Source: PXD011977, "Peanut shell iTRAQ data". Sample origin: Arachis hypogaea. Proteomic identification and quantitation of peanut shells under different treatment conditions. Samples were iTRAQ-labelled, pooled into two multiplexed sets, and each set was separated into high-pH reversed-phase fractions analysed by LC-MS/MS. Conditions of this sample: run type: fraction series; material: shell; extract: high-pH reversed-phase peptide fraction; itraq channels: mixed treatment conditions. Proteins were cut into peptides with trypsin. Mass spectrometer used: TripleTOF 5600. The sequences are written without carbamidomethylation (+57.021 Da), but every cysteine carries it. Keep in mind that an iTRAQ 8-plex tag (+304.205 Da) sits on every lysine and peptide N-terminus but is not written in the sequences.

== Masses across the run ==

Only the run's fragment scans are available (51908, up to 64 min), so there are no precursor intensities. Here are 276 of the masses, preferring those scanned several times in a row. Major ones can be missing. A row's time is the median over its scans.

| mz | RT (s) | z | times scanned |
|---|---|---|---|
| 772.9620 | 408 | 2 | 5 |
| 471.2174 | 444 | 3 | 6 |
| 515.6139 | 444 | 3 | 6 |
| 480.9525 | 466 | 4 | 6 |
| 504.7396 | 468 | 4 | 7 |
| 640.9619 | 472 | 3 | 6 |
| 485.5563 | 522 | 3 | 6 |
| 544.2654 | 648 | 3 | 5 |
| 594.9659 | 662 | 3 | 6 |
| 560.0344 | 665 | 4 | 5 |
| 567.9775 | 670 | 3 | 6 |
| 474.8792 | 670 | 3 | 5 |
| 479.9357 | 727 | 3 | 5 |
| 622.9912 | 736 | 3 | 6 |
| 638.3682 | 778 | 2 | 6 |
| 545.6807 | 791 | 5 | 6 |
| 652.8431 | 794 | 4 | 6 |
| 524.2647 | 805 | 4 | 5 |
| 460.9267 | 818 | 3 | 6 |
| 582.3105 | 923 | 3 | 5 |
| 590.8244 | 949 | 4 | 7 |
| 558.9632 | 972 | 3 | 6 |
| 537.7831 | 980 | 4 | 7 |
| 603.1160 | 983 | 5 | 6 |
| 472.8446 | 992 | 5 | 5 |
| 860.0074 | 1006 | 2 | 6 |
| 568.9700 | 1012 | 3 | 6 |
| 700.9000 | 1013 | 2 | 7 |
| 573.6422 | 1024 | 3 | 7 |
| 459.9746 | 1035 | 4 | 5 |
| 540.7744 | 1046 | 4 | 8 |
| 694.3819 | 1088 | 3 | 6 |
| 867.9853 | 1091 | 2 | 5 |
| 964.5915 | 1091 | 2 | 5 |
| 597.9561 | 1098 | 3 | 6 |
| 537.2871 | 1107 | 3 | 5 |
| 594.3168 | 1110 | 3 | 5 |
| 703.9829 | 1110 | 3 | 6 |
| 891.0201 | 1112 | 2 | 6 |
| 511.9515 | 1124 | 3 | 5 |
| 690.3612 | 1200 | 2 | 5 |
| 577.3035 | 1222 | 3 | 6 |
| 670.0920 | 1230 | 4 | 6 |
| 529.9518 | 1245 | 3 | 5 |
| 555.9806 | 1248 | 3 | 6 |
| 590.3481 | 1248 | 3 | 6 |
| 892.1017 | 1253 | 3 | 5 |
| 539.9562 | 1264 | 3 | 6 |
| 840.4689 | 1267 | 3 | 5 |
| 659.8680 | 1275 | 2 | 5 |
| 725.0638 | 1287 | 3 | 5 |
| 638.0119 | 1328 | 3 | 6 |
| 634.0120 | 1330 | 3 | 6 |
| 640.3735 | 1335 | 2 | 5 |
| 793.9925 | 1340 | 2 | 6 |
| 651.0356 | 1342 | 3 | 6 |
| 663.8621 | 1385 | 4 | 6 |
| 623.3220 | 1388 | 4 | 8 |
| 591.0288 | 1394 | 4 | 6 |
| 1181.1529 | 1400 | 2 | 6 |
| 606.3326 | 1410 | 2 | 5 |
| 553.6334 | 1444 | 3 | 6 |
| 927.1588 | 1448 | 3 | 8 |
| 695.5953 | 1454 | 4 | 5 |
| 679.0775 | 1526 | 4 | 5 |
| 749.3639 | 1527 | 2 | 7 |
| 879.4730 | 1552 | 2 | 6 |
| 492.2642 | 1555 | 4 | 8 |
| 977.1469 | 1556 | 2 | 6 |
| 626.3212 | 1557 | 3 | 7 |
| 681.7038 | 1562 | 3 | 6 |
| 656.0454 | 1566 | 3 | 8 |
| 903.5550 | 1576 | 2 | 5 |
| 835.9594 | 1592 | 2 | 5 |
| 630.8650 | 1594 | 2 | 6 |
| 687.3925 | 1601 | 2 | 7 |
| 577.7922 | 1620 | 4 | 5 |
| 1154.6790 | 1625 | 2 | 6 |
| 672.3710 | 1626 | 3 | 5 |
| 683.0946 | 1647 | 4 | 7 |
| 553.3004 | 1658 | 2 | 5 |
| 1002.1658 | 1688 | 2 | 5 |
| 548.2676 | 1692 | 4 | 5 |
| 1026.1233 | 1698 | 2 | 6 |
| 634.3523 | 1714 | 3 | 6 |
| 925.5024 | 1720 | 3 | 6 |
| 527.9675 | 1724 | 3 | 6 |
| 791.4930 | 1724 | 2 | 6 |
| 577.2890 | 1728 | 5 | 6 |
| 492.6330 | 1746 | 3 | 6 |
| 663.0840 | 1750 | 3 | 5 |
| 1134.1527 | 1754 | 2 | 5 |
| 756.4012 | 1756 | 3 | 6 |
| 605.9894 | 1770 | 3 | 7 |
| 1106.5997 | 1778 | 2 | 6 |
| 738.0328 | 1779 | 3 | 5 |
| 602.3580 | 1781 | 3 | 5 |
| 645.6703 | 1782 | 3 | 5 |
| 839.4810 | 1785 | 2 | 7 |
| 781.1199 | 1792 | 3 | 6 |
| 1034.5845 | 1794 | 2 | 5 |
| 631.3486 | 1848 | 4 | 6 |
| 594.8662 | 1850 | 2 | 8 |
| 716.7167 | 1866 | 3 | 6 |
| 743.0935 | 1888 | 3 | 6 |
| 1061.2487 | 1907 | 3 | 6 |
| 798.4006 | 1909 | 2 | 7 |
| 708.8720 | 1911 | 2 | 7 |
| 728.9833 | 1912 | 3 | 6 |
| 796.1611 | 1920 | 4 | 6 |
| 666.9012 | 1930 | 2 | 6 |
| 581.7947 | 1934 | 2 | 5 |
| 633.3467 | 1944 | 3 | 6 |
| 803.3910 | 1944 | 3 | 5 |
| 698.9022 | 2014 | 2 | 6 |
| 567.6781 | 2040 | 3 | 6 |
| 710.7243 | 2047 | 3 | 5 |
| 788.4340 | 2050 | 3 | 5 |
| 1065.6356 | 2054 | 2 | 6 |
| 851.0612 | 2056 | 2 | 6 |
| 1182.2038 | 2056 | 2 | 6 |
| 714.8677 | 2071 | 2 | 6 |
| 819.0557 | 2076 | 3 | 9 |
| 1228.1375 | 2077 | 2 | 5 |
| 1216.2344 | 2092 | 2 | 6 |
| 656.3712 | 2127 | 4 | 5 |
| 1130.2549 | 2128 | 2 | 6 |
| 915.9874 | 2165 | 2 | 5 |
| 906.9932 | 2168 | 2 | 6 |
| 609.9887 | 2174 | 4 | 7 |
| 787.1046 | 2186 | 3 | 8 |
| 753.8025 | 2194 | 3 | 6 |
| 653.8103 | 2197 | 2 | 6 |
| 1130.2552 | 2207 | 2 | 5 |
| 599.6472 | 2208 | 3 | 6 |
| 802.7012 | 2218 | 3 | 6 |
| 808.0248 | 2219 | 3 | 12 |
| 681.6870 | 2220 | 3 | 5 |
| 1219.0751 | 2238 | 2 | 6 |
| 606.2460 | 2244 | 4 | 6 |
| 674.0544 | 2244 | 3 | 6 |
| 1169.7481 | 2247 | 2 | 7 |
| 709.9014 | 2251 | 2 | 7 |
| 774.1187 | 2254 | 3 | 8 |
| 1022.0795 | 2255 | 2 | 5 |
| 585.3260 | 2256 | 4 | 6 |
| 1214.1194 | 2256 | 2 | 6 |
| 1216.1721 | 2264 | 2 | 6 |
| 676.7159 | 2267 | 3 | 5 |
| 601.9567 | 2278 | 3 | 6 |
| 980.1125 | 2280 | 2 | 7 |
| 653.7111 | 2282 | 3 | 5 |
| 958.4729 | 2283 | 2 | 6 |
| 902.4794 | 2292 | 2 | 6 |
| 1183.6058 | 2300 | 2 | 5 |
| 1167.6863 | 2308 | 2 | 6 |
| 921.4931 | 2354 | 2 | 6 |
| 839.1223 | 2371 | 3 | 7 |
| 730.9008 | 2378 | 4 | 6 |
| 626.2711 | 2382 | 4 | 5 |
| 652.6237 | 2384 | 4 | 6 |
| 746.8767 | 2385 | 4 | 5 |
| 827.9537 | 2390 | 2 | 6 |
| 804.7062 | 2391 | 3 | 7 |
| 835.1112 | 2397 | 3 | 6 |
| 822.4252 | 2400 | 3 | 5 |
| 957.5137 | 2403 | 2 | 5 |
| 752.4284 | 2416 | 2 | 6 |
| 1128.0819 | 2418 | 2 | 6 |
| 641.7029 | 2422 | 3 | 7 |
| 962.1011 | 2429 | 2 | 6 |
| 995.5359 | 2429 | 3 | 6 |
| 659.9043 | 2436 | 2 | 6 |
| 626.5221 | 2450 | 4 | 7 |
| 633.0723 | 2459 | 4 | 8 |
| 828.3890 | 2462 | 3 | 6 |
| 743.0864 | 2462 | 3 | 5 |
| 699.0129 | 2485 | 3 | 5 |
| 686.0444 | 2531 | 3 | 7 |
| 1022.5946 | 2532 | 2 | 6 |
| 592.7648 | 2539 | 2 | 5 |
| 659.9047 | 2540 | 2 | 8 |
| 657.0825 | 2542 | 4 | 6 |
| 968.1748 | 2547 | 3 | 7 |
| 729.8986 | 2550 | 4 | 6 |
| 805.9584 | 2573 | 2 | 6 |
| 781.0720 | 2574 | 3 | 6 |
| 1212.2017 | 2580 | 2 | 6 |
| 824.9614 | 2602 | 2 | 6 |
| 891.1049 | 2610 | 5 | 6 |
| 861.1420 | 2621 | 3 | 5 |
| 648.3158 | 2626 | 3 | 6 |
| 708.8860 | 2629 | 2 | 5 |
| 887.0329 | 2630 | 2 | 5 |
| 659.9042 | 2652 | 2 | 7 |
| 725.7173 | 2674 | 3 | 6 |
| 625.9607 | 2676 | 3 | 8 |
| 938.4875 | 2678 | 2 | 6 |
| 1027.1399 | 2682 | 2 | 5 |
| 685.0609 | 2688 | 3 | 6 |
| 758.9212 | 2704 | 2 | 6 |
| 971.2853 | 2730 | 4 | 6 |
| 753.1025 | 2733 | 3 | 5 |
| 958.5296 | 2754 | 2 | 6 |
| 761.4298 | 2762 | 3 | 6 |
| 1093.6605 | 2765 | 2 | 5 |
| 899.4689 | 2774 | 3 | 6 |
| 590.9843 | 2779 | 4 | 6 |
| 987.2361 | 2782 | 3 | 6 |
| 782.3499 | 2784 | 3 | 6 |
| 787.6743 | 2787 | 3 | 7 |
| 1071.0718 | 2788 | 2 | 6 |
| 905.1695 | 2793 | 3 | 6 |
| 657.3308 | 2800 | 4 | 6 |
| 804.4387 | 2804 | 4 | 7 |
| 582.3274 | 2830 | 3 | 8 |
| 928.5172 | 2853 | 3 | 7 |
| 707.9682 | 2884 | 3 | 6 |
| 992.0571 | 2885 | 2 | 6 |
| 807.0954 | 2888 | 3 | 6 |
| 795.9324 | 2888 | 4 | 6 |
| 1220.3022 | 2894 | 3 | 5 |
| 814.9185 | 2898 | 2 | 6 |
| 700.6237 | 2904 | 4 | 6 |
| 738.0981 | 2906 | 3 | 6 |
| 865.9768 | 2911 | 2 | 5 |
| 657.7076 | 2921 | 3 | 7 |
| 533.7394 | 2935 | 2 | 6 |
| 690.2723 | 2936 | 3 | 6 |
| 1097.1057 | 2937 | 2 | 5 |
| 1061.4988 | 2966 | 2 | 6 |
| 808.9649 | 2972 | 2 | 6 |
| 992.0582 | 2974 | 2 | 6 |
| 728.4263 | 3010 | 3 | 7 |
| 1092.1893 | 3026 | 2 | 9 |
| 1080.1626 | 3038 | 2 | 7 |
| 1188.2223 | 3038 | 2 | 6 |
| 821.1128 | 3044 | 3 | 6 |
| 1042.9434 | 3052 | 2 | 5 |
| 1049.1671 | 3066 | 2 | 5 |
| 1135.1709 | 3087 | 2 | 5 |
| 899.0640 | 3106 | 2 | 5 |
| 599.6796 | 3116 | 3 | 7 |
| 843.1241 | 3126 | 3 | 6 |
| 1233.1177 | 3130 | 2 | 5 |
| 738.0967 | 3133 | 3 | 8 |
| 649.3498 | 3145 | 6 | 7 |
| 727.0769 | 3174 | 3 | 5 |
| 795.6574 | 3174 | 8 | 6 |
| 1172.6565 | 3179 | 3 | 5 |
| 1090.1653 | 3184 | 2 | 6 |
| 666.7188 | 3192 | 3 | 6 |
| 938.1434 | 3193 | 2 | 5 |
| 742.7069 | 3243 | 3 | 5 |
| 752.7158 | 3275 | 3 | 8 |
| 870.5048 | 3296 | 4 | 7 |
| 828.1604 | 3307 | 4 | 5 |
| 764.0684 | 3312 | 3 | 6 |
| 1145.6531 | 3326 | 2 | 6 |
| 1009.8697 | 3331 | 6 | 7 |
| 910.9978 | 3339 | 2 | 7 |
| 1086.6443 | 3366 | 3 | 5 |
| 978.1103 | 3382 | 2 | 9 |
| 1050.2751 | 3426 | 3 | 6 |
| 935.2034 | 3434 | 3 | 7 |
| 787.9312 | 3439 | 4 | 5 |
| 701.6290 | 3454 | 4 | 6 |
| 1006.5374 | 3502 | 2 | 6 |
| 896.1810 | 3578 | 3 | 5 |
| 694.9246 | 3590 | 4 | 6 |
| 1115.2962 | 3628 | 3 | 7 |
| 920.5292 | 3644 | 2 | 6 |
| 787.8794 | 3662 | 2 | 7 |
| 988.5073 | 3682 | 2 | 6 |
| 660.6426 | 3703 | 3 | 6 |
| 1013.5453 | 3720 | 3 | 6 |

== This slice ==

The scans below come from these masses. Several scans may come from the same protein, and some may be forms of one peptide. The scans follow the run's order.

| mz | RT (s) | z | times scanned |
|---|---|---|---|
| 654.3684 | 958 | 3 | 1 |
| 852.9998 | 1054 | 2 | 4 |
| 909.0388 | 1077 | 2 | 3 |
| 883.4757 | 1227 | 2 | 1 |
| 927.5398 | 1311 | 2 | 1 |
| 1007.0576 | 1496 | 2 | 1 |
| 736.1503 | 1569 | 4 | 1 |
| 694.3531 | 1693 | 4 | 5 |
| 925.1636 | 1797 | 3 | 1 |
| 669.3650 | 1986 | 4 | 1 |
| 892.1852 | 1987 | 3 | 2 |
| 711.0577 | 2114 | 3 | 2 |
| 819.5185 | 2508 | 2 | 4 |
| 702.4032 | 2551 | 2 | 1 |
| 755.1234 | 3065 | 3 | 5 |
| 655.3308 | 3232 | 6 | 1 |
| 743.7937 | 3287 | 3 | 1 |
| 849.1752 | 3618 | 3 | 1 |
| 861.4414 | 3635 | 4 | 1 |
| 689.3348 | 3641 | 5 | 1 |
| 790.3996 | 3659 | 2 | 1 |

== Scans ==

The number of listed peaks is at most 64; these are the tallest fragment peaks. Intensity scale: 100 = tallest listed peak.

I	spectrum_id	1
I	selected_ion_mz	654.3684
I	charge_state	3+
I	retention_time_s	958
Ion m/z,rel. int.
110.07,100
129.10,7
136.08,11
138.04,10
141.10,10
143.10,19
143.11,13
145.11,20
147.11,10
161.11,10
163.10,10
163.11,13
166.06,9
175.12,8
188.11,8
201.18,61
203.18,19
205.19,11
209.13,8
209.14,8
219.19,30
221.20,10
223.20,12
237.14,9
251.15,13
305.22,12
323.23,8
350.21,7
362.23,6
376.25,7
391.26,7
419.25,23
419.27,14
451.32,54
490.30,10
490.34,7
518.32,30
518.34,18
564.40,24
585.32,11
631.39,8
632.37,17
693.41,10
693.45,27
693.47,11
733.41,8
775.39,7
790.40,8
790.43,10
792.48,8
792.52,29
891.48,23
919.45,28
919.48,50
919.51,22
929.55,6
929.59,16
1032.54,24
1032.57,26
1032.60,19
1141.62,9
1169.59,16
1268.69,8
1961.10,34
Explained peaks: y1 = 451.32, y2 = 564.40, y3 = 693.45, y4 = 792.52, y5 = 929.59, b1 = 419.25, b2 = 518.32, b3 = 632.37, b4 = 733.41, b5 = 790.43, b6 = 919.48, b7 = 1032.57, b8++ = 585.32, b9 = 1268.69, a1 = 391.26, a6 = 891.48, immonium H = 110.07
Candidate sequences:
- NVNTGELHVEIK | 0.99
From: C2 domain-containing protein (Ahy_B04g070795, A0A444ZJA7)

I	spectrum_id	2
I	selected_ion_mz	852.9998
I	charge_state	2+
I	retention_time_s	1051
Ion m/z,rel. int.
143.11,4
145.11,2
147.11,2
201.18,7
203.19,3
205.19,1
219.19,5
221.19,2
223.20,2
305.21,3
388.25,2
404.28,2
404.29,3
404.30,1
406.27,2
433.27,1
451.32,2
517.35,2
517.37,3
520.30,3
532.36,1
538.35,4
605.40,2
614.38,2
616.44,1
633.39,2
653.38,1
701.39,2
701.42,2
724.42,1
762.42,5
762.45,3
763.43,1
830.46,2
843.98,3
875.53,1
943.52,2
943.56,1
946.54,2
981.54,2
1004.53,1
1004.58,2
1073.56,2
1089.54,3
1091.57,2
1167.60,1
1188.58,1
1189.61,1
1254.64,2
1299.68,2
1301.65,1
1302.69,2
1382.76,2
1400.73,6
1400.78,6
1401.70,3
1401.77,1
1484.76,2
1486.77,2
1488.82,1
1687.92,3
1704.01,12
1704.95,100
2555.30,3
Explained peaks: y1 = 451.32, y2 = 614.38, y3 = 701.42, y4 = 830.46, b2 = 520.30, b3 = 633.39, b4 = 762.42, b5 = 875.53, b7 = 1091.57, b8 = 1254.64, b7-H2O = 1073.56, a3 = 605.40, prec-H2O++ = 843.98, prec = 1704.95
Candidate sequences:
- TNLELESYK | 0.90
From: AAA+ ATPase domain-containing protein (Ahy_B06g081011, A0A444YJW3)

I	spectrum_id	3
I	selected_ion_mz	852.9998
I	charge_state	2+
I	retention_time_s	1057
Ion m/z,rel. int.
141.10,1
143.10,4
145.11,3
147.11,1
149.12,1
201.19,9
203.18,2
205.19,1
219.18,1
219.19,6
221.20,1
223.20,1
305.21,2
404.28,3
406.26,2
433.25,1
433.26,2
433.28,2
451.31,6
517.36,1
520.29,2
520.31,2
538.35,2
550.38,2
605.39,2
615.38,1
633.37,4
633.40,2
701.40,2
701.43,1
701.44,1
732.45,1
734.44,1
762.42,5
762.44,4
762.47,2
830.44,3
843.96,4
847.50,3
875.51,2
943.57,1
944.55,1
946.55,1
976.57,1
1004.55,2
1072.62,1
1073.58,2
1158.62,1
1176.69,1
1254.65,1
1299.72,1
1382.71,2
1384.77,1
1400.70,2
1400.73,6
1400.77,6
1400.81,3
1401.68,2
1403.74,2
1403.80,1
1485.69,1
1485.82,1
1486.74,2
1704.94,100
The same precursor as scan 2 and at about the same time. Recurring here: scan 2's b2, b3, b4, b8, y1 and y3.
Explained peaks: y1 = 451.31, y3 = 701.40, y4 = 830.44, y8 = 1299.72, b1 = 406.26, b2 = 520.31, b3 = 633.40, b4 = 762.42, b5 = 875.51, b6 = 1004.55, b8 = 1254.65, b3-H2O = 615.38, b7-H2O = 1073.58, a3 = 605.39, prec-H2O++ = 843.96, prec = 1704.94, cleaved tag = 305.21
Candidate sequences:
- TNLELESYK | 0.90
From: AAA+ ATPase domain-containing protein (Ahy_B06g081011, A0A444YJW3)

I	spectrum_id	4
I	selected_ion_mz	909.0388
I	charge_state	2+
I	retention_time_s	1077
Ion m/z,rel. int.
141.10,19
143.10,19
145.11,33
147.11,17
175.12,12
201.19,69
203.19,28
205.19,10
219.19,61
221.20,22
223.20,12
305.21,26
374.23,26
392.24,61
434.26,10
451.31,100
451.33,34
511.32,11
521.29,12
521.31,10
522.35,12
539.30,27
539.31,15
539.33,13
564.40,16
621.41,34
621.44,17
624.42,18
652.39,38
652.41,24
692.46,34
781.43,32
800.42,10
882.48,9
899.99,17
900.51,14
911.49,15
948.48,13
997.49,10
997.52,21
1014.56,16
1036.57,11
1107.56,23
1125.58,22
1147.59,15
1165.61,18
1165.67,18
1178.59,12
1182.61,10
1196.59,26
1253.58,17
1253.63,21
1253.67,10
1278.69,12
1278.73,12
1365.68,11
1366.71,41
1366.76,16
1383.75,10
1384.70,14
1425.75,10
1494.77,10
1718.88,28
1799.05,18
Explained peaks: y1 = 451.31, y2 = 564.40, y3 = 621.41, y4 = 692.46, y7 = 1036.57, y8 = 1165.61, y9 = 1278.73, b1 = 392.24, b2 = 539.31, b3 = 652.39, b4 = 781.43, b6 = 997.52, b7 = 1125.58, b8 = 1196.59, b9 = 1253.63, b10 = 1366.71, b2-H2O = 521.31, b7-H2O = 1107.56, b8-H2O = 1178.59, a2 = 511.32, prec-NH3++ = 900.51, cleaved tag = 305.21
Candidate sequences:
- SFIEESQAGIK | 0.99
From: K Homology domain-containing protein (Ahy_A09g042730, A0A444XRP0)

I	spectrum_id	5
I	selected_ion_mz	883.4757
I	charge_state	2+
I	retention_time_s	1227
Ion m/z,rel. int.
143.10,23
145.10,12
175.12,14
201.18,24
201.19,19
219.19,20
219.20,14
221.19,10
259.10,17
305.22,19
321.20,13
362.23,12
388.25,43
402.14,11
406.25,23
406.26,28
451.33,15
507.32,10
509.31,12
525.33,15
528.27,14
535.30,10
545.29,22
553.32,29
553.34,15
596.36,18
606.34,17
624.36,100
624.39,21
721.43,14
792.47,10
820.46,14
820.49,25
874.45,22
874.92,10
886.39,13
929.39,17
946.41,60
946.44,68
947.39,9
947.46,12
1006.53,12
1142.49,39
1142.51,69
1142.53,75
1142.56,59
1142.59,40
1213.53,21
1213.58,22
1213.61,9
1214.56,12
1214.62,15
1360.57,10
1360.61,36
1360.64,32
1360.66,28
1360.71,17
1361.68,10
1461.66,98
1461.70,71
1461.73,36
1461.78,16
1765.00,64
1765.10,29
Explained peaks: y1 = 175.12, y4 = 545.29, y8 = 946.44, y10 = 1142.53, y11 = 1213.58, y12 = 1360.66, b1 = 406.26, b2 = 553.32, b3 = 624.36, b4 = 721.43, b5 = 820.49, y4-NH3 = 528.27, y8-NH3 = 929.39, a2 = 525.33, a3 = 596.36, prec-H2O++ = 874.45, cleaved tag = 305.22
Candidate sequences:
- TFAPVPCGSPLCR | 0.99
From: Peptidase A1 domain-containing protein (Ahy_A08g041108, A0A445C1N1)

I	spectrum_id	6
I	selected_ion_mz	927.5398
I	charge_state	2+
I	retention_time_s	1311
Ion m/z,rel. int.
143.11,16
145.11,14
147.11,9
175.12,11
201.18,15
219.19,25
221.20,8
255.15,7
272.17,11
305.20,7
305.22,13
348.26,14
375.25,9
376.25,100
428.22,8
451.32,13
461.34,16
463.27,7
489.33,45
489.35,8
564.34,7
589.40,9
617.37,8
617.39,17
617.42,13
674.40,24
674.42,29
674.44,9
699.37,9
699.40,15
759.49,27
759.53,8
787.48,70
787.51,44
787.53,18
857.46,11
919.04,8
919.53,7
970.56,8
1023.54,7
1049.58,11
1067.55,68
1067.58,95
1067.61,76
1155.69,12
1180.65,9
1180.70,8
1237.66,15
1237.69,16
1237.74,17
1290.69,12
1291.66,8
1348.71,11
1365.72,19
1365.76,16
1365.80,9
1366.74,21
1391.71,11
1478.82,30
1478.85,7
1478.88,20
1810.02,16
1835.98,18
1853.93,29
Explained peaks: y1 = 175.12, y2 = 272.17, y7 = 699.37, y9 = 857.46, y11 = 1067.58, y12 = 1180.65, y13 = 1237.69, y14 = 1365.76, y15 = 1478.82, b1 = 376.25, b2 = 489.33, b3 = 617.39, b4 = 674.42, b5 = 787.51, b9 = 1155.69, y2-NH3 = 255.15, y11-H2O = 1049.58, y14-NH3 = 1348.71, a1 = 348.26, a2 = 461.34, a3 = 589.40, prec-NH3++ = 919.04
Candidate sequences:
- AIQGIPLSAPASATPR | 0.99
From: Uncharacterized protein (Ahy_A05g023187, A0A445D2J9)

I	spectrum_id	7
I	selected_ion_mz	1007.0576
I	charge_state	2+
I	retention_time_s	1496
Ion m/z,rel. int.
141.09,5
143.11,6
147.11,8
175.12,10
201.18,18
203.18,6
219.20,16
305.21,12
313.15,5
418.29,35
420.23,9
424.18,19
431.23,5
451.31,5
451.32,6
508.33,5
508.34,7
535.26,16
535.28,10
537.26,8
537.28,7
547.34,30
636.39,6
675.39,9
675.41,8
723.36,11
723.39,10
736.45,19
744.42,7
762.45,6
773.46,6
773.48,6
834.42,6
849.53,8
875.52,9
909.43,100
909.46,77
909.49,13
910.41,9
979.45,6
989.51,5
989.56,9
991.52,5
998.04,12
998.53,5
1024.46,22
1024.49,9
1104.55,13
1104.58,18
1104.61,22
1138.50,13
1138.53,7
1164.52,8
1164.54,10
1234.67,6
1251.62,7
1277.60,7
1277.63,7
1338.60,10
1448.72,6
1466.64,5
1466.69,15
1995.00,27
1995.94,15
Explained peaks: y1 = 451.32, y4 = 736.45, y5 = 849.53, b1 = 420.23, b2 = 535.28, b4 = 834.42, b7 = 1164.54, b8 = 1277.63, prec-H2O++ = 998.04, prec-NH3++ = 998.53, cleaved tag = 305.21
Candidate sequences:
- DDWINTDLPSTK | 0.90
From: Phosphatidylinositol-specific phospholipase C X domain-containing protein (Ahy_A02g010100, A0A445EJE1)

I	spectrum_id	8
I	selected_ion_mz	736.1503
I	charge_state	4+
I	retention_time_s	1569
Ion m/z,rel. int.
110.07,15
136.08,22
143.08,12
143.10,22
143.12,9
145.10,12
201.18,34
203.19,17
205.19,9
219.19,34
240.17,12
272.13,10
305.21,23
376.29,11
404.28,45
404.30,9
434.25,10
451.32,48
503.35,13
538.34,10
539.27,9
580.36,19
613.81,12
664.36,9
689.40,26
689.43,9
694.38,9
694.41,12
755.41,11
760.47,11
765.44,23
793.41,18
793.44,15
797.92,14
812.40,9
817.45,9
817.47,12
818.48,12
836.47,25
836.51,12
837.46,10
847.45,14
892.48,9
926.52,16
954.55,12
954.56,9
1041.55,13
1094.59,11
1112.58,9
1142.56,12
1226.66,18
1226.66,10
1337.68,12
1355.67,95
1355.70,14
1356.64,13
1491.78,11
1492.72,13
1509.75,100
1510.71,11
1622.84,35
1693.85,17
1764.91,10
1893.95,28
Explained peaks: y1 = 451.32, y2 = 580.36, y3 = 694.41, y4 = 765.44, y5 = 836.47, b1 = 404.28, b2 = 503.35, b4 = 689.40, b6 = 817.47, b7 = 954.55, b8 = 1041.55, b9 = 1112.58, b10 = 1226.66, b10++ = 613.81, b11 = 1355.70, b13 = 1509.75, b14 = 1622.84, b15 = 1693.85, b15++ = 847.45, b16 = 1764.91, b17 = 1893.95, y5-H2O = 818.48, b9-H2O = 1094.59, b11-H2O = 1337.68, b13-H2O = 1491.78, b13-NH3 = 1492.72, a1 = 376.29, internal AA = 143.08, immonium H = 110.07, cleaved tag = 305.21
Candidate sequences:
- VVADAGHSANEPGIAAELVAANEK | 0.99
From: Proline iminopeptidase (Ahy_B10g100816, A0A444WXU4)

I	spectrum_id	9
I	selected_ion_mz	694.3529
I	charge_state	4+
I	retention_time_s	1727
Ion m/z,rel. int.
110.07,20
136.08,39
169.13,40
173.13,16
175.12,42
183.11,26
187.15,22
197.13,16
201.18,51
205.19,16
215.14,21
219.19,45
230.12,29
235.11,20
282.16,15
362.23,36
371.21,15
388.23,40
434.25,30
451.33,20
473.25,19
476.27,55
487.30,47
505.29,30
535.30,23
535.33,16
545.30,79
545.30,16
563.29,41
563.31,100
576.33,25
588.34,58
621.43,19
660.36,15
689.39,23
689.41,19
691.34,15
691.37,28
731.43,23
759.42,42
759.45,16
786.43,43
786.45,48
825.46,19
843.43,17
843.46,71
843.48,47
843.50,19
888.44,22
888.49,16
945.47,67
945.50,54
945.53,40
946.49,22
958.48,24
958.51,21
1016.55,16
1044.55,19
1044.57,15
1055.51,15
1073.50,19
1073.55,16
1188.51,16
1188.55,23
Explained peaks: y1 = 175.12, y3 = 388.23, y4 = 487.30, y5 = 588.34, y6 = 689.39, y7 = 786.45, y8 = 843.46, y9 = 958.51, y10 = 1073.50, y11 = 1188.55, b1 = 362.23, b2 = 476.27, b3 = 563.31, b4 = 660.36, b5 = 759.42, b7 = 945.50, b8 = 1044.57, y3-NH3 = 371.21, y8-H2O = 825.46, y10-H2O = 1055.51, b3-H2O = 545.30, internal PV-CO = 169.13, internal TL-CO = 187.15, internal PV = 197.13, internal TL = 215.14
Candidate sequences:
- GNSPVEGVVTLTQDDN(deam)GPTTVNVR | 0.98
From: Superoxide dismutase [Cu-Zn] (Ahy_A03g016970, A0A445E4U2)

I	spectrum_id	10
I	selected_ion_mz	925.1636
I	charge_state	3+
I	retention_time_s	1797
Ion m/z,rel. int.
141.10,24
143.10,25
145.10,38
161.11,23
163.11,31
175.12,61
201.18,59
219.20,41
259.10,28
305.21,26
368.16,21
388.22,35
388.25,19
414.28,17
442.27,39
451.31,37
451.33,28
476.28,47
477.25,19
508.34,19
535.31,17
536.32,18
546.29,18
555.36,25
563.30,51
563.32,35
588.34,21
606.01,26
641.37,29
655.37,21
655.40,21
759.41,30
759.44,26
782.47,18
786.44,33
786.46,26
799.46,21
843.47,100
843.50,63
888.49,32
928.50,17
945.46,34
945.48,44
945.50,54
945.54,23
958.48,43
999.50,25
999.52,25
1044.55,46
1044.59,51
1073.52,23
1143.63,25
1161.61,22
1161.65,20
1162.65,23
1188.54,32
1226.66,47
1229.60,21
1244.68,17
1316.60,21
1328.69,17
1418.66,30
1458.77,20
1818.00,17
Relative to scan 9, this peptide measures about 0.91 Da lighter. Recurring here: scan 9's b2, b7, b8, y1, y3, y5, y7 and y8.
Explained peaks: y1 = 175.12, y3 = 388.22, y5 = 588.34, y7 = 786.44, y8 = 843.47, b2 = 476.28, b5 = 759.44, b6 = 888.49, b7 = 945.50, b8 = 1044.55, b9 = 1143.63, b10 = 1244.68, y19-NH3++ = 999.50, b3-NH3 = 546.29, b10-H2O = 1226.66, a3 = 535.31, cleaved tag = 305.21
Candidate sequences:
- GNSPVEGVVTLTQDDNGPTTVNVR | 0.99
From: Superoxide dismutase [Cu-Zn] (Ahy_A03g016970, A0A445E4U2)

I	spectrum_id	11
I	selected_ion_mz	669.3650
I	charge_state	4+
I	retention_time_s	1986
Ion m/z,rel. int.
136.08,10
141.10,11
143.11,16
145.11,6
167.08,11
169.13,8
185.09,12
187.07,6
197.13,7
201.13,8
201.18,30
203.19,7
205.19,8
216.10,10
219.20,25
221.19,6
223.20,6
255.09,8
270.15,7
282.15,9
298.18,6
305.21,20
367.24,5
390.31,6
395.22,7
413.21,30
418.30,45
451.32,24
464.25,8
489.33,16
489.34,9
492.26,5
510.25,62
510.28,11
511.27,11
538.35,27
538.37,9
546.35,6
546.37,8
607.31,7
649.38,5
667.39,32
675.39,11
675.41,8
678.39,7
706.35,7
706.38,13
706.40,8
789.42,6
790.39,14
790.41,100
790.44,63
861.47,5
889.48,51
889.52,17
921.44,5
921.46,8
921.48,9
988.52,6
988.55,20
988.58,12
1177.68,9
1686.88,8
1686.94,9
Explained peaks: y1 = 451.32, y2 = 538.35, y3 = 667.39, y8 = 1177.68, y13 = 1686.94, b1 = 418.30, b2 = 489.33, b3 = 546.35, b4 = 675.39, b5 = 790.44, b6 = 889.48, b7 = 988.55, y3-H2O = 649.38, a1 = 390.31, internal PPSL = 395.22, internal PPSLD = 510.25, internal PPSLDP = 607.31, cleaved tag = 305.21
Candidate sequences:
- LAGEDVVPPSLDPVTNVESK | 0.99
From: Alpha/beta hydrolase fold-3 domain-containing protein (Ahy_A10g049302, A0A445B6W4)

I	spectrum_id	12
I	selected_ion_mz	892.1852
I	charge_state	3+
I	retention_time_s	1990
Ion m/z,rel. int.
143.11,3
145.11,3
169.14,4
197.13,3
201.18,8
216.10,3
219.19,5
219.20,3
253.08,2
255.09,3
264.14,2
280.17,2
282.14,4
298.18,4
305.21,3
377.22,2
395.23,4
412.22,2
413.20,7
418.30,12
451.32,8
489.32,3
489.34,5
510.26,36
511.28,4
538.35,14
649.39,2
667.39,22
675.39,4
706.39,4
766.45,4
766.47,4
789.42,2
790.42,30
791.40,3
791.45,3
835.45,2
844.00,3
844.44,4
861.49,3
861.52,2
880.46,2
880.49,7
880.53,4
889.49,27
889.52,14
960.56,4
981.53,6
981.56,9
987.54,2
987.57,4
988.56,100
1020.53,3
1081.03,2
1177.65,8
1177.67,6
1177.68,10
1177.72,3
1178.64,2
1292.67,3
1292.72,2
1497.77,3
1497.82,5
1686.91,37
Same neutral mass as scan 11, at another charge and at about the same time. The peaks in common include scan 11's b5, b6, b7, y1, y2, y3, y8 and y13.
Explained peaks: y1 = 451.32, y2 = 538.35, y3 = 667.39, y4 = 766.47, y5 = 880.49, y6 = 981.56, y8 = 1177.67, y9 = 1292.72, y13 = 1686.91, b1 = 418.30, b2 = 489.34, b4 = 675.39, b5 = 790.42, b6 = 889.49, b7 = 988.56, b12 = 1497.82, y3-H2O = 649.39, y13-NH3++ = 835.45, a7 = 960.56, internal TN = 216.10, internal PSL-H2O = 280.17, internal PPS = 282.14, internal PSL = 298.18, internal PPSL = 395.23, internal PSLD = 413.20, internal PPSLD = 510.26, cleaved tag = 305.21
Candidate sequences:
- LAGEDVVPPSLDPVTNVESK | 0.99
From: Alpha/beta hydrolase fold-3 domain-containing protein (Ahy_A10g049302, A0A445B6W4)

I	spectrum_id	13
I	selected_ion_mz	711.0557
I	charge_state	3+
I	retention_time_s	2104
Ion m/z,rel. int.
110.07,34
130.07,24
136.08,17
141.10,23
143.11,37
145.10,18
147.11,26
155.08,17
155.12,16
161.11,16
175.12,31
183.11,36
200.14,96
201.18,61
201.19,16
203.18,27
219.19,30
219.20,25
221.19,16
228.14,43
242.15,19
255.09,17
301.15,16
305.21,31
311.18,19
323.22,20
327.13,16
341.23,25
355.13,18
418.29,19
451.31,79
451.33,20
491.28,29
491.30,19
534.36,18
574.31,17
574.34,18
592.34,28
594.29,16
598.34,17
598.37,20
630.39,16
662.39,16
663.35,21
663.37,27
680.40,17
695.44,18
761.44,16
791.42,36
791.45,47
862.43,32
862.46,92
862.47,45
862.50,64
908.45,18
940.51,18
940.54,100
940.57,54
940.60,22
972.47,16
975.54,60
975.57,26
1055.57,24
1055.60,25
Explained peaks: y1 = 451.31, y2 = 598.34, y6 = 972.47, b1 = 491.30, b2 = 592.34, b3 = 663.37, b4 = 791.45, b5 = 862.47, b6 = 975.54, b2-H2O = 574.34
Candidate sequences:
- WTAQALLAGADMM(ox)K | 0.80
- WTAQALLAGADM(ox)MK | 0.15
These differ only in where the modification sits.
From: Eukaryotic translation initiation factor 3 subunit D (Ahy_A10g051089, A0A444WYH7)

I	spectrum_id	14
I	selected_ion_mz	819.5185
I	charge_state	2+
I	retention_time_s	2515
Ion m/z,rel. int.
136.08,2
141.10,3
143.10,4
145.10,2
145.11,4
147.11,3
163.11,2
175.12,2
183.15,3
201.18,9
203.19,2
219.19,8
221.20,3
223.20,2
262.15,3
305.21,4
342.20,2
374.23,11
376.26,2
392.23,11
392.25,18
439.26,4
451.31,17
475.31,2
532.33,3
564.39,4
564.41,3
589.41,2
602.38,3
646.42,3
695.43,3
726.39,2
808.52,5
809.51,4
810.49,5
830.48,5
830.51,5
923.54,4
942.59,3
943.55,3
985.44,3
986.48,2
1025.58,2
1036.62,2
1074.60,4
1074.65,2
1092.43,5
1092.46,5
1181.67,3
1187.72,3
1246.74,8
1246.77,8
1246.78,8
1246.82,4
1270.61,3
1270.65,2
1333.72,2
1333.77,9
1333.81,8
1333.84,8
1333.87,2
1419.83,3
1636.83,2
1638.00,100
Explained peaks: y1 = 451.31, y2 = 564.41, y4 = 808.52, y5 = 923.54, y6 = 1036.62, y8 = 1246.78, b1 = 392.25, b3 = 602.38, b5 = 830.51, b7 = 1074.60, b8 = 1187.72, prec = 1638.00, cleaved tag = 305.21
Candidate sequences:
- SPLLDLMIK | 0.99
From: Uncharacterized protein (Ahy_A05g023187, A0A445D2J9)

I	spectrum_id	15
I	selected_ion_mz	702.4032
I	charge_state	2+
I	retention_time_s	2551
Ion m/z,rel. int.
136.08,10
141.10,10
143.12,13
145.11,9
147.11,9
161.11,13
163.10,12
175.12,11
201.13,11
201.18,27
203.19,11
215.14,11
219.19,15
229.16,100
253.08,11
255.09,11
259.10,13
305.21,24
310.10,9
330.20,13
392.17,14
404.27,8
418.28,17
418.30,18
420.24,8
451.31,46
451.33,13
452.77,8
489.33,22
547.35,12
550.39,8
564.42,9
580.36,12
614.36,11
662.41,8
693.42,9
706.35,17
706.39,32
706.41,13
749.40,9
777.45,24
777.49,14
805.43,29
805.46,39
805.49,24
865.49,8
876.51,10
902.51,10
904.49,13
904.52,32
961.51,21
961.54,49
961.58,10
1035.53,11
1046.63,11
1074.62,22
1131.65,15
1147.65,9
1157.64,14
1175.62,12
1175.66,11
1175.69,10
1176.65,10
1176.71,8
Explained peaks: y2 = 229.16, y3 = 330.20, b1 = 418.30, b2 = 489.33, b4 = 706.39, b5 = 805.46, b6 = 904.52, b7 = 961.54, b8 = 1074.62, b9 = 1175.69, b9-H2O = 1157.64, a8 = 1046.63, cleaved tag = 305.21
Candidate sequences:
- LACGVVGLTPL | 0.99
From: Superoxide dismutase [Cu-Zn] (Ahy_A03g016970, A0A445E4U2)

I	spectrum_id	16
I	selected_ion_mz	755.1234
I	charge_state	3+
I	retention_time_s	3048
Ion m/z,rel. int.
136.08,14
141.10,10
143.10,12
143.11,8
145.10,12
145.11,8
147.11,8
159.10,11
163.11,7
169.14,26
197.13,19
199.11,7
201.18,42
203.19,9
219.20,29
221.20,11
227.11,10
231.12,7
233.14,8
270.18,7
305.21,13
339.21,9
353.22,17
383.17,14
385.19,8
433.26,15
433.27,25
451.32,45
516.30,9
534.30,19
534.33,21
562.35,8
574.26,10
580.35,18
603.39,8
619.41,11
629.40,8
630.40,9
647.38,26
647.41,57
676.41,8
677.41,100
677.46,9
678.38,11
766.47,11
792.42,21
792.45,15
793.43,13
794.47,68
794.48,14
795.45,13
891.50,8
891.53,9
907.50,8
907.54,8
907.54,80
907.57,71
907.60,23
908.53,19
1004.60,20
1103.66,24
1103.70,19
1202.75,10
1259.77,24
Explained peaks: y1 = 451.32, y2 = 580.35, y3 = 677.41, y3++ = 339.21, y4 = 792.45, y5 = 891.50, b1 = 433.27, b2 = 534.33, b3 = 647.41, b4 = 794.47, b5 = 907.57, b6 = 1004.60, b7 = 1103.66, b8 = 1202.75, b9 = 1259.77, y2-H2O = 562.35, y14-NH3++ = 907.54, b2-H2O = 516.30, b3-H2O = 629.40, a3 = 619.41, internal VGL = 270.18, internal PVVG = 353.22, cleaved tag = 305.21
Candidate sequences:
- QTIFLPVVGLVDPEK | 0.99
From: AAA+ ATPase domain-containing protein (Ahy_B06g081011, A0A444YJW3)

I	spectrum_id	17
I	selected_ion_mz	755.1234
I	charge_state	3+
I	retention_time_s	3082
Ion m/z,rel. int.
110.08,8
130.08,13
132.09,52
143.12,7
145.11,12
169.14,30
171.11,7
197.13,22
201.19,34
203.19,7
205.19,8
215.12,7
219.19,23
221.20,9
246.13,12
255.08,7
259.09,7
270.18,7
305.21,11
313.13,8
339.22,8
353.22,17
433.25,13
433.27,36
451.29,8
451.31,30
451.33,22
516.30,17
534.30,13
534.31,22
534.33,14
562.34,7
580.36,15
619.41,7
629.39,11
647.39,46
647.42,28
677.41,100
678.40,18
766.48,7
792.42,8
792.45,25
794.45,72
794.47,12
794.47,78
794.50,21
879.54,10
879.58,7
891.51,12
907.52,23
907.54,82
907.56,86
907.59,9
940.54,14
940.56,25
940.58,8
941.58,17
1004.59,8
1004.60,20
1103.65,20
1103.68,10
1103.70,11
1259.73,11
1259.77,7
Same precursor as scan 16. Shared peaks include scan 16's b7, b9, y1, y2, y3, y3++, y4 and y5.
Explained peaks: y1 = 451.31, y2 = 580.36, y3 = 677.41, y3++ = 339.22, y4 = 792.45, y5 = 891.51, y6 = 1004.59, b1 = 433.27, b2 = 534.31, b3 = 647.39, b4 = 794.47, b5 = 907.56, b6 = 1004.60, b7 = 1103.68, b9 = 1259.77, y14-NH3++ = 907.54, b2-H2O = 516.30, b3-H2O = 629.39, a3 = 619.41, internal GL-CO = 143.12, internal PV-CO = 169.14, internal GL = 171.11, internal PV = 197.13, internal PVVG = 353.22, cleaved tag = 305.21
Candidate sequences:
- QTIFLPVVGLVDPEK | 0.99
From: AAA+ ATPase domain-containing protein (Ahy_B06g081011, A0A444YJW3)

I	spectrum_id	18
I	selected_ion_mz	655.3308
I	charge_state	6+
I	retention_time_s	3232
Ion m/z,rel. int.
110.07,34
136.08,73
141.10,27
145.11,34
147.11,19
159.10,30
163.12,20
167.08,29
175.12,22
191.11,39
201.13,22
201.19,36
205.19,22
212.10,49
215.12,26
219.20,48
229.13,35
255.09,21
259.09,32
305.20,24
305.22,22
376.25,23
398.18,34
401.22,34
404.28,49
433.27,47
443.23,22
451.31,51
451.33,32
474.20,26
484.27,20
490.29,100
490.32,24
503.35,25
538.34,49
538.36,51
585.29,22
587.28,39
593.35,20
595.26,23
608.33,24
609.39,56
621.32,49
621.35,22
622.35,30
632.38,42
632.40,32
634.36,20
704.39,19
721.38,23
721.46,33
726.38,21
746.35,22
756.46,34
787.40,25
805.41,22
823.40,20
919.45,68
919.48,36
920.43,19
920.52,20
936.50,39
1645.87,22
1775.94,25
Explained peaks: y1 = 451.31, y2 = 538.34, y3 = 609.39, y3++ = 305.20, y4 = 756.46, b1 = 433.27, b2 = 490.29, b3 = 621.32, b5 = 805.41, b6 = 919.45, b5-H2O = 787.40, a3 = 593.35, internal PNW = 398.18, internal WLT = 401.22
Candidate sequences:
- QGMPSNPPSTTEIPLPNWLTQEDVAYFASK | 0.90
From: AB hydrolase-1 domain-containing protein (Ahy_A06g027364, A0A445CNE8)

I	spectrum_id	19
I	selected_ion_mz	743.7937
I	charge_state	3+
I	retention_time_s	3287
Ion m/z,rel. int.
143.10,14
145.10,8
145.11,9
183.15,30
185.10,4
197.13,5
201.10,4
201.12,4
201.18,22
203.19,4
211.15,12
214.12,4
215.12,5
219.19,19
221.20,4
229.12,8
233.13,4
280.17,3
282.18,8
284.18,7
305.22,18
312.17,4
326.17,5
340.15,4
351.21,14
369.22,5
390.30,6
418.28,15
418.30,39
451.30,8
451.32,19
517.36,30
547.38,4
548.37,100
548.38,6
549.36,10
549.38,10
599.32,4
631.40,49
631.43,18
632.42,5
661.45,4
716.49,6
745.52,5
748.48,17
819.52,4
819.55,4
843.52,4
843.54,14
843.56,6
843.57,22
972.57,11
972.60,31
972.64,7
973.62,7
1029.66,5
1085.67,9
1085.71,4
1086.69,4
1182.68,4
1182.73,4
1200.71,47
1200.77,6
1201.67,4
Explained peaks: y1 = 451.32, y2 = 548.37, y3 = 661.45, y4 = 748.48, y5 = 819.52, y7 = 1029.66, b1 = 418.30, b2 = 517.36, b3 = 631.40, b5 = 843.56, b6 = 972.60, b7 = 1085.67, b8 = 1200.71, a1 = 390.30, internal VE = 229.12, internal PLA = 282.18
Candidate sequences:
- IVNLVEIDPLASLPK | 0.99
From: U2A'/phosphoprotein 32 family A C-terminal domain-containing protein (Ahy_B04g072614, A0A444ZNK7)

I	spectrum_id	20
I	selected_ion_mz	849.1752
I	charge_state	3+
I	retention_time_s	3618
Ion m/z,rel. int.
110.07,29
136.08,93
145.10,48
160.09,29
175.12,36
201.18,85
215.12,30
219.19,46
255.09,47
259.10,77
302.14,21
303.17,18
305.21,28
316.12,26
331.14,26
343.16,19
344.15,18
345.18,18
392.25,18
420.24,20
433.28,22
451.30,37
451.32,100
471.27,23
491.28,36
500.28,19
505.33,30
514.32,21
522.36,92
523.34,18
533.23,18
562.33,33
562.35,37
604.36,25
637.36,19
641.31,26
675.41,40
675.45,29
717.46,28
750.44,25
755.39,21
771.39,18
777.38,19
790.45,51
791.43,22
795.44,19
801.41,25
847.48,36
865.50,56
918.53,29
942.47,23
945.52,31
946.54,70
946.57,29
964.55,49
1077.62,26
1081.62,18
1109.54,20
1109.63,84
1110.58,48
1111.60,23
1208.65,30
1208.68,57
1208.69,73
Explained peaks: y1 = 451.32, y2 = 522.36, y5 = 865.50, y6 = 964.55, y17++ = 1077.62, b1 = 392.25, b2 = 505.33, b3 = 562.35, b4 = 675.45, b5 = 790.45, b6 = 847.48, b7 = 946.54, b8 = 1109.63, b9 = 1208.68, a8 = 1081.62, internal DDL = 344.15, immonium Y = 136.08, cleaved tag = 305.21
Candidate sequences:
- SLGIN(deam)GVYVFLLVDDLAK | 0.65
- none of these | 0.35
From: Uncharacterized protein (Ahy_A03g011677, A0A445DRF1), if the peptide is right

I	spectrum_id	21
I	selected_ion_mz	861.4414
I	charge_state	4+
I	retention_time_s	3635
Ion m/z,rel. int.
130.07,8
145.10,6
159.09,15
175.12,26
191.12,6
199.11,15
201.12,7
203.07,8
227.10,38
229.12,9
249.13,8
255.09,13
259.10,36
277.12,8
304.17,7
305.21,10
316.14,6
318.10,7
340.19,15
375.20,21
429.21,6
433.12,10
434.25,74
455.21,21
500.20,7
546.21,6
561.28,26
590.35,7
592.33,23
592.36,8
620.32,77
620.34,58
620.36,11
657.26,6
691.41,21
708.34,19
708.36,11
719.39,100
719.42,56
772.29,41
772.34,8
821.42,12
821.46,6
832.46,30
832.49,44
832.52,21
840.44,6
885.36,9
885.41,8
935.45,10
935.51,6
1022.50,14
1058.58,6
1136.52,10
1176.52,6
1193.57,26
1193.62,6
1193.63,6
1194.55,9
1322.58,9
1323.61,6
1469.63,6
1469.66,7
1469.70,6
Explained peaks: y1 = 175.12, y2 = 304.17, y3 = 375.20, y4 = 561.28, y5 = 708.34, y6 = 821.42, y8 = 1022.50, y10 = 1193.57, y12 = 1469.70, y20++ = 1136.52, b1 = 434.25, b2 = 620.34, b3 = 719.39, b4 = 832.49, b6 = 1058.58, a2 = 592.33, a3 = 691.41, internal PE-CO = 199.11, internal ID-CO = 201.12, internal DS = 203.07, internal PE = 227.10, internal ID = 229.12, internal FE-CO = 249.13, internal FE = 277.12, internal DSDD = 433.12, internal PEID = 455.21, immonium W = 159.09, cleaved tag = 305.21
Candidate sequences:
- EWVLPEIDSDDIVSAFEGNSNLFWAER | 0.99
From: a variant or close relative of threonine synthase (Ahy_Scaffold9g108573, A0A444WMV1)

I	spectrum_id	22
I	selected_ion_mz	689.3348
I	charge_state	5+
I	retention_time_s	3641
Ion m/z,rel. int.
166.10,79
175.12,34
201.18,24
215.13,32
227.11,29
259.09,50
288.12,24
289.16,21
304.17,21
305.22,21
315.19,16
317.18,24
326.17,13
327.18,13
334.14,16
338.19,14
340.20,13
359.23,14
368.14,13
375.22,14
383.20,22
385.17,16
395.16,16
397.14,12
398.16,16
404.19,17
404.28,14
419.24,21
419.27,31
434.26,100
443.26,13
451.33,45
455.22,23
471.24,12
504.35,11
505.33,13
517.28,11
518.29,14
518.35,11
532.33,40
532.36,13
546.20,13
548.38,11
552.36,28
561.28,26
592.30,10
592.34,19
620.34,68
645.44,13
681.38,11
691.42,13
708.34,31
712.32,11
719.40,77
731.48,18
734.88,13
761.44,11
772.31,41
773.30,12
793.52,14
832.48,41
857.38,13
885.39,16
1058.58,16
Same neutral mass as scan 21, in a different charge state and at about the same time. The peaks in common include scan 21's b2, b3, b4, b6, y1, y2, y4 and y5.
Explained peaks: y1 = 175.12, y2 = 304.17, y4 = 561.28, y5 = 708.34, b1 = 434.26, b2 = 620.34, b3 = 719.40, b4 = 832.48, b6 = 1058.58, a2 = 592.34, a3 = 691.42, cleaved tag = 305.22
Candidate sequences:
- EWVLPEIDSDDIVSAFEGNSNLFWAER | 0.90
From: a variant or close relative of threonine synthase (Ahy_Scaffold9g108573, A0A444WMV1)

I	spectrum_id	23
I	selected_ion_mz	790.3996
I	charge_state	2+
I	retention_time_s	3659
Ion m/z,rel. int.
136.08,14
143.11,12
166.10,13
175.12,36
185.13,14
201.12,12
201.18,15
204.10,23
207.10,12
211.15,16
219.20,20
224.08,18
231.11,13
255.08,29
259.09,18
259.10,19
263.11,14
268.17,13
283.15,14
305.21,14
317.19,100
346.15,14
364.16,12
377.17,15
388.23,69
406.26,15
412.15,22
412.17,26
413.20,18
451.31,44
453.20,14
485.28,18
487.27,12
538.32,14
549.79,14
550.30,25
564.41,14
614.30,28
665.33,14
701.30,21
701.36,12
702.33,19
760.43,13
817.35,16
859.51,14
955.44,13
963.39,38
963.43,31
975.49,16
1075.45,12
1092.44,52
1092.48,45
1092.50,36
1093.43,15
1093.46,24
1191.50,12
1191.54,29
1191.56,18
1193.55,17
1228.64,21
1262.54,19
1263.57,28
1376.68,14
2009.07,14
Explained peaks: y1 = 175.12, y3 = 317.19, y4 = 388.23, y5 = 485.28, b1 = 406.26, b10 = 1263.57, cleaved tag = 305.21
Candidate sequences:
- TGSNDNDSPAAAR | 0.30
- none of these | 0.70
From: ATP-dependent RNA helicase (Ahy_B08g094373, A0A444Y8T6), if the peptide is right

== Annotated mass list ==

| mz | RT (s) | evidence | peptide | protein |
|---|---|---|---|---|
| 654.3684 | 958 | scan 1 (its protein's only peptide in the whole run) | NVNTGELHVEIK | C2 domain-containing protein (A0A444ZJA7) (rests on one peptide) |
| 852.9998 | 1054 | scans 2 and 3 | TNLELESYK | AAA+ ATPase domain-containing protein (A0A444YJW3) |
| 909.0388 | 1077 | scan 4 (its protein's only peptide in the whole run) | SFIEESQAGIK | K Homology domain-containing protein (A0A444XRP0) (rests on one peptide) |
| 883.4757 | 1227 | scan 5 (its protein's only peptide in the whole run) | TFAPVPCGSPLCR | Peptidase A1 domain-containing protein (A0A445C1N1) (rests on one peptide) |
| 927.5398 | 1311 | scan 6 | AIQGIPLSAPASATPR | Uncharacterized protein (A0A445D2J9) |
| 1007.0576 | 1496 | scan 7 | DDWINTDLPSTK | Phosphatidylinositol-specific phospholipase C X domain-containing protein (A0A445EJE1) |
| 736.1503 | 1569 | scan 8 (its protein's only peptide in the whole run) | VVADAGHSANEPGIAAELVAANEK | Proline iminopeptidase (A0A444WXU4) (rests on one peptide) |
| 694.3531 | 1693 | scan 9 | GNSPVEGVVTLTQDDN(deam)GPTTVNVR | Superoxide dismutase [Cu-Zn] (A0A445E4U2) |
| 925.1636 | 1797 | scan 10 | GNSPVEGVVTLTQDDNGPTTVNVR | Superoxide dismutase [Cu-Zn] (A0A445E4U2) |
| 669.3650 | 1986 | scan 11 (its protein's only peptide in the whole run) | LAGEDVVPPSLDPVTNVESK | Alpha/beta hydrolase fold-3 domain-containing protein (A0A445B6W4) (rests on one peptide) |
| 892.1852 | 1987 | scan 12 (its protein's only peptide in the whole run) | LAGEDVVPPSLDPVTNVESK | Alpha/beta hydrolase fold-3 domain-containing protein (A0A445B6W4) (rests on one peptide) |
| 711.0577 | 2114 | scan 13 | WTAQALLAGADMM(ox)K (site uncertain) | Eukaryotic translation initiation factor 3 subunit D (A0A444WYH7) |
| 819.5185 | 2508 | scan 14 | SPLLDLMIK | Uncharacterized protein (A0A445D2J9) |
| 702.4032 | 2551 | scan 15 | LACGVVGLTPL | Superoxide dismutase [Cu-Zn] (A0A445E4U2) |
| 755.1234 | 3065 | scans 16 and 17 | QTIFLPVVGLVDPEK | AAA+ ATPase domain-containing protein (A0A444YJW3) |
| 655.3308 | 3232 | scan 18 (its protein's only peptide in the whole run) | QGMPSNPPSTTEIPLPNWLTQEDVAYFASK | AB hydrolase-1 domain-containing protein (A0A445CNE8) (rests on one peptide) |
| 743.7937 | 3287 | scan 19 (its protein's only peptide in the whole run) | IVNLVEIDPLASLPK | U2A'/phosphoprotein 32 family A C-terminal domain-containing protein (A0A444ZNK7) (rests on one peptide) |
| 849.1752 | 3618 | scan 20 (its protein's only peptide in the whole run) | SLGIN(deam)GVYVFLLVDDLAK (uncertain) | Uncharacterized protein (A0A445DRF1), if the peptide is right (rests on one peptide) |
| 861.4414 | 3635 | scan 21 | EWVLPEIDSDDIVSAFEGNSNLFWAER | a variant or close relative of threonine synthase (A0A444WMV1) |
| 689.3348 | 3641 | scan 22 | EWVLPEIDSDDIVSAFEGNSNLFWAER | a variant or close relative of threonine synthase (A0A444WMV1) |
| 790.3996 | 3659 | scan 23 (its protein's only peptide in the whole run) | TGSNDNDSPAAAR (only a guess) | ATP-dependent RNA helicase (A0A444Y8T6), if the peptide is right (rests on one peptide) |

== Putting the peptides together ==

- Scans 2, 3, 16 and 17: 2 peptides of AAA+ ATPase domain-containing protein (Ahy_B06g081011, A0A444YJW3). These scans cover residues 61-69 and 130-144 of its 439 residues.
- Scans 6 and 14: 2 peptides of Uncharacterized protein (Ahy_A05g023187, A0A445D2J9). These scans cover residues 568-576 and 711-726 of its 731 residues.
- Scans 9, 10 and 15: 2 peptides of Superoxide dismutase [Cu-Zn] (Ahy_A03g016970, A0A445E4U2). These scans cover residues 64-87 and 197-207 of its 207 residues.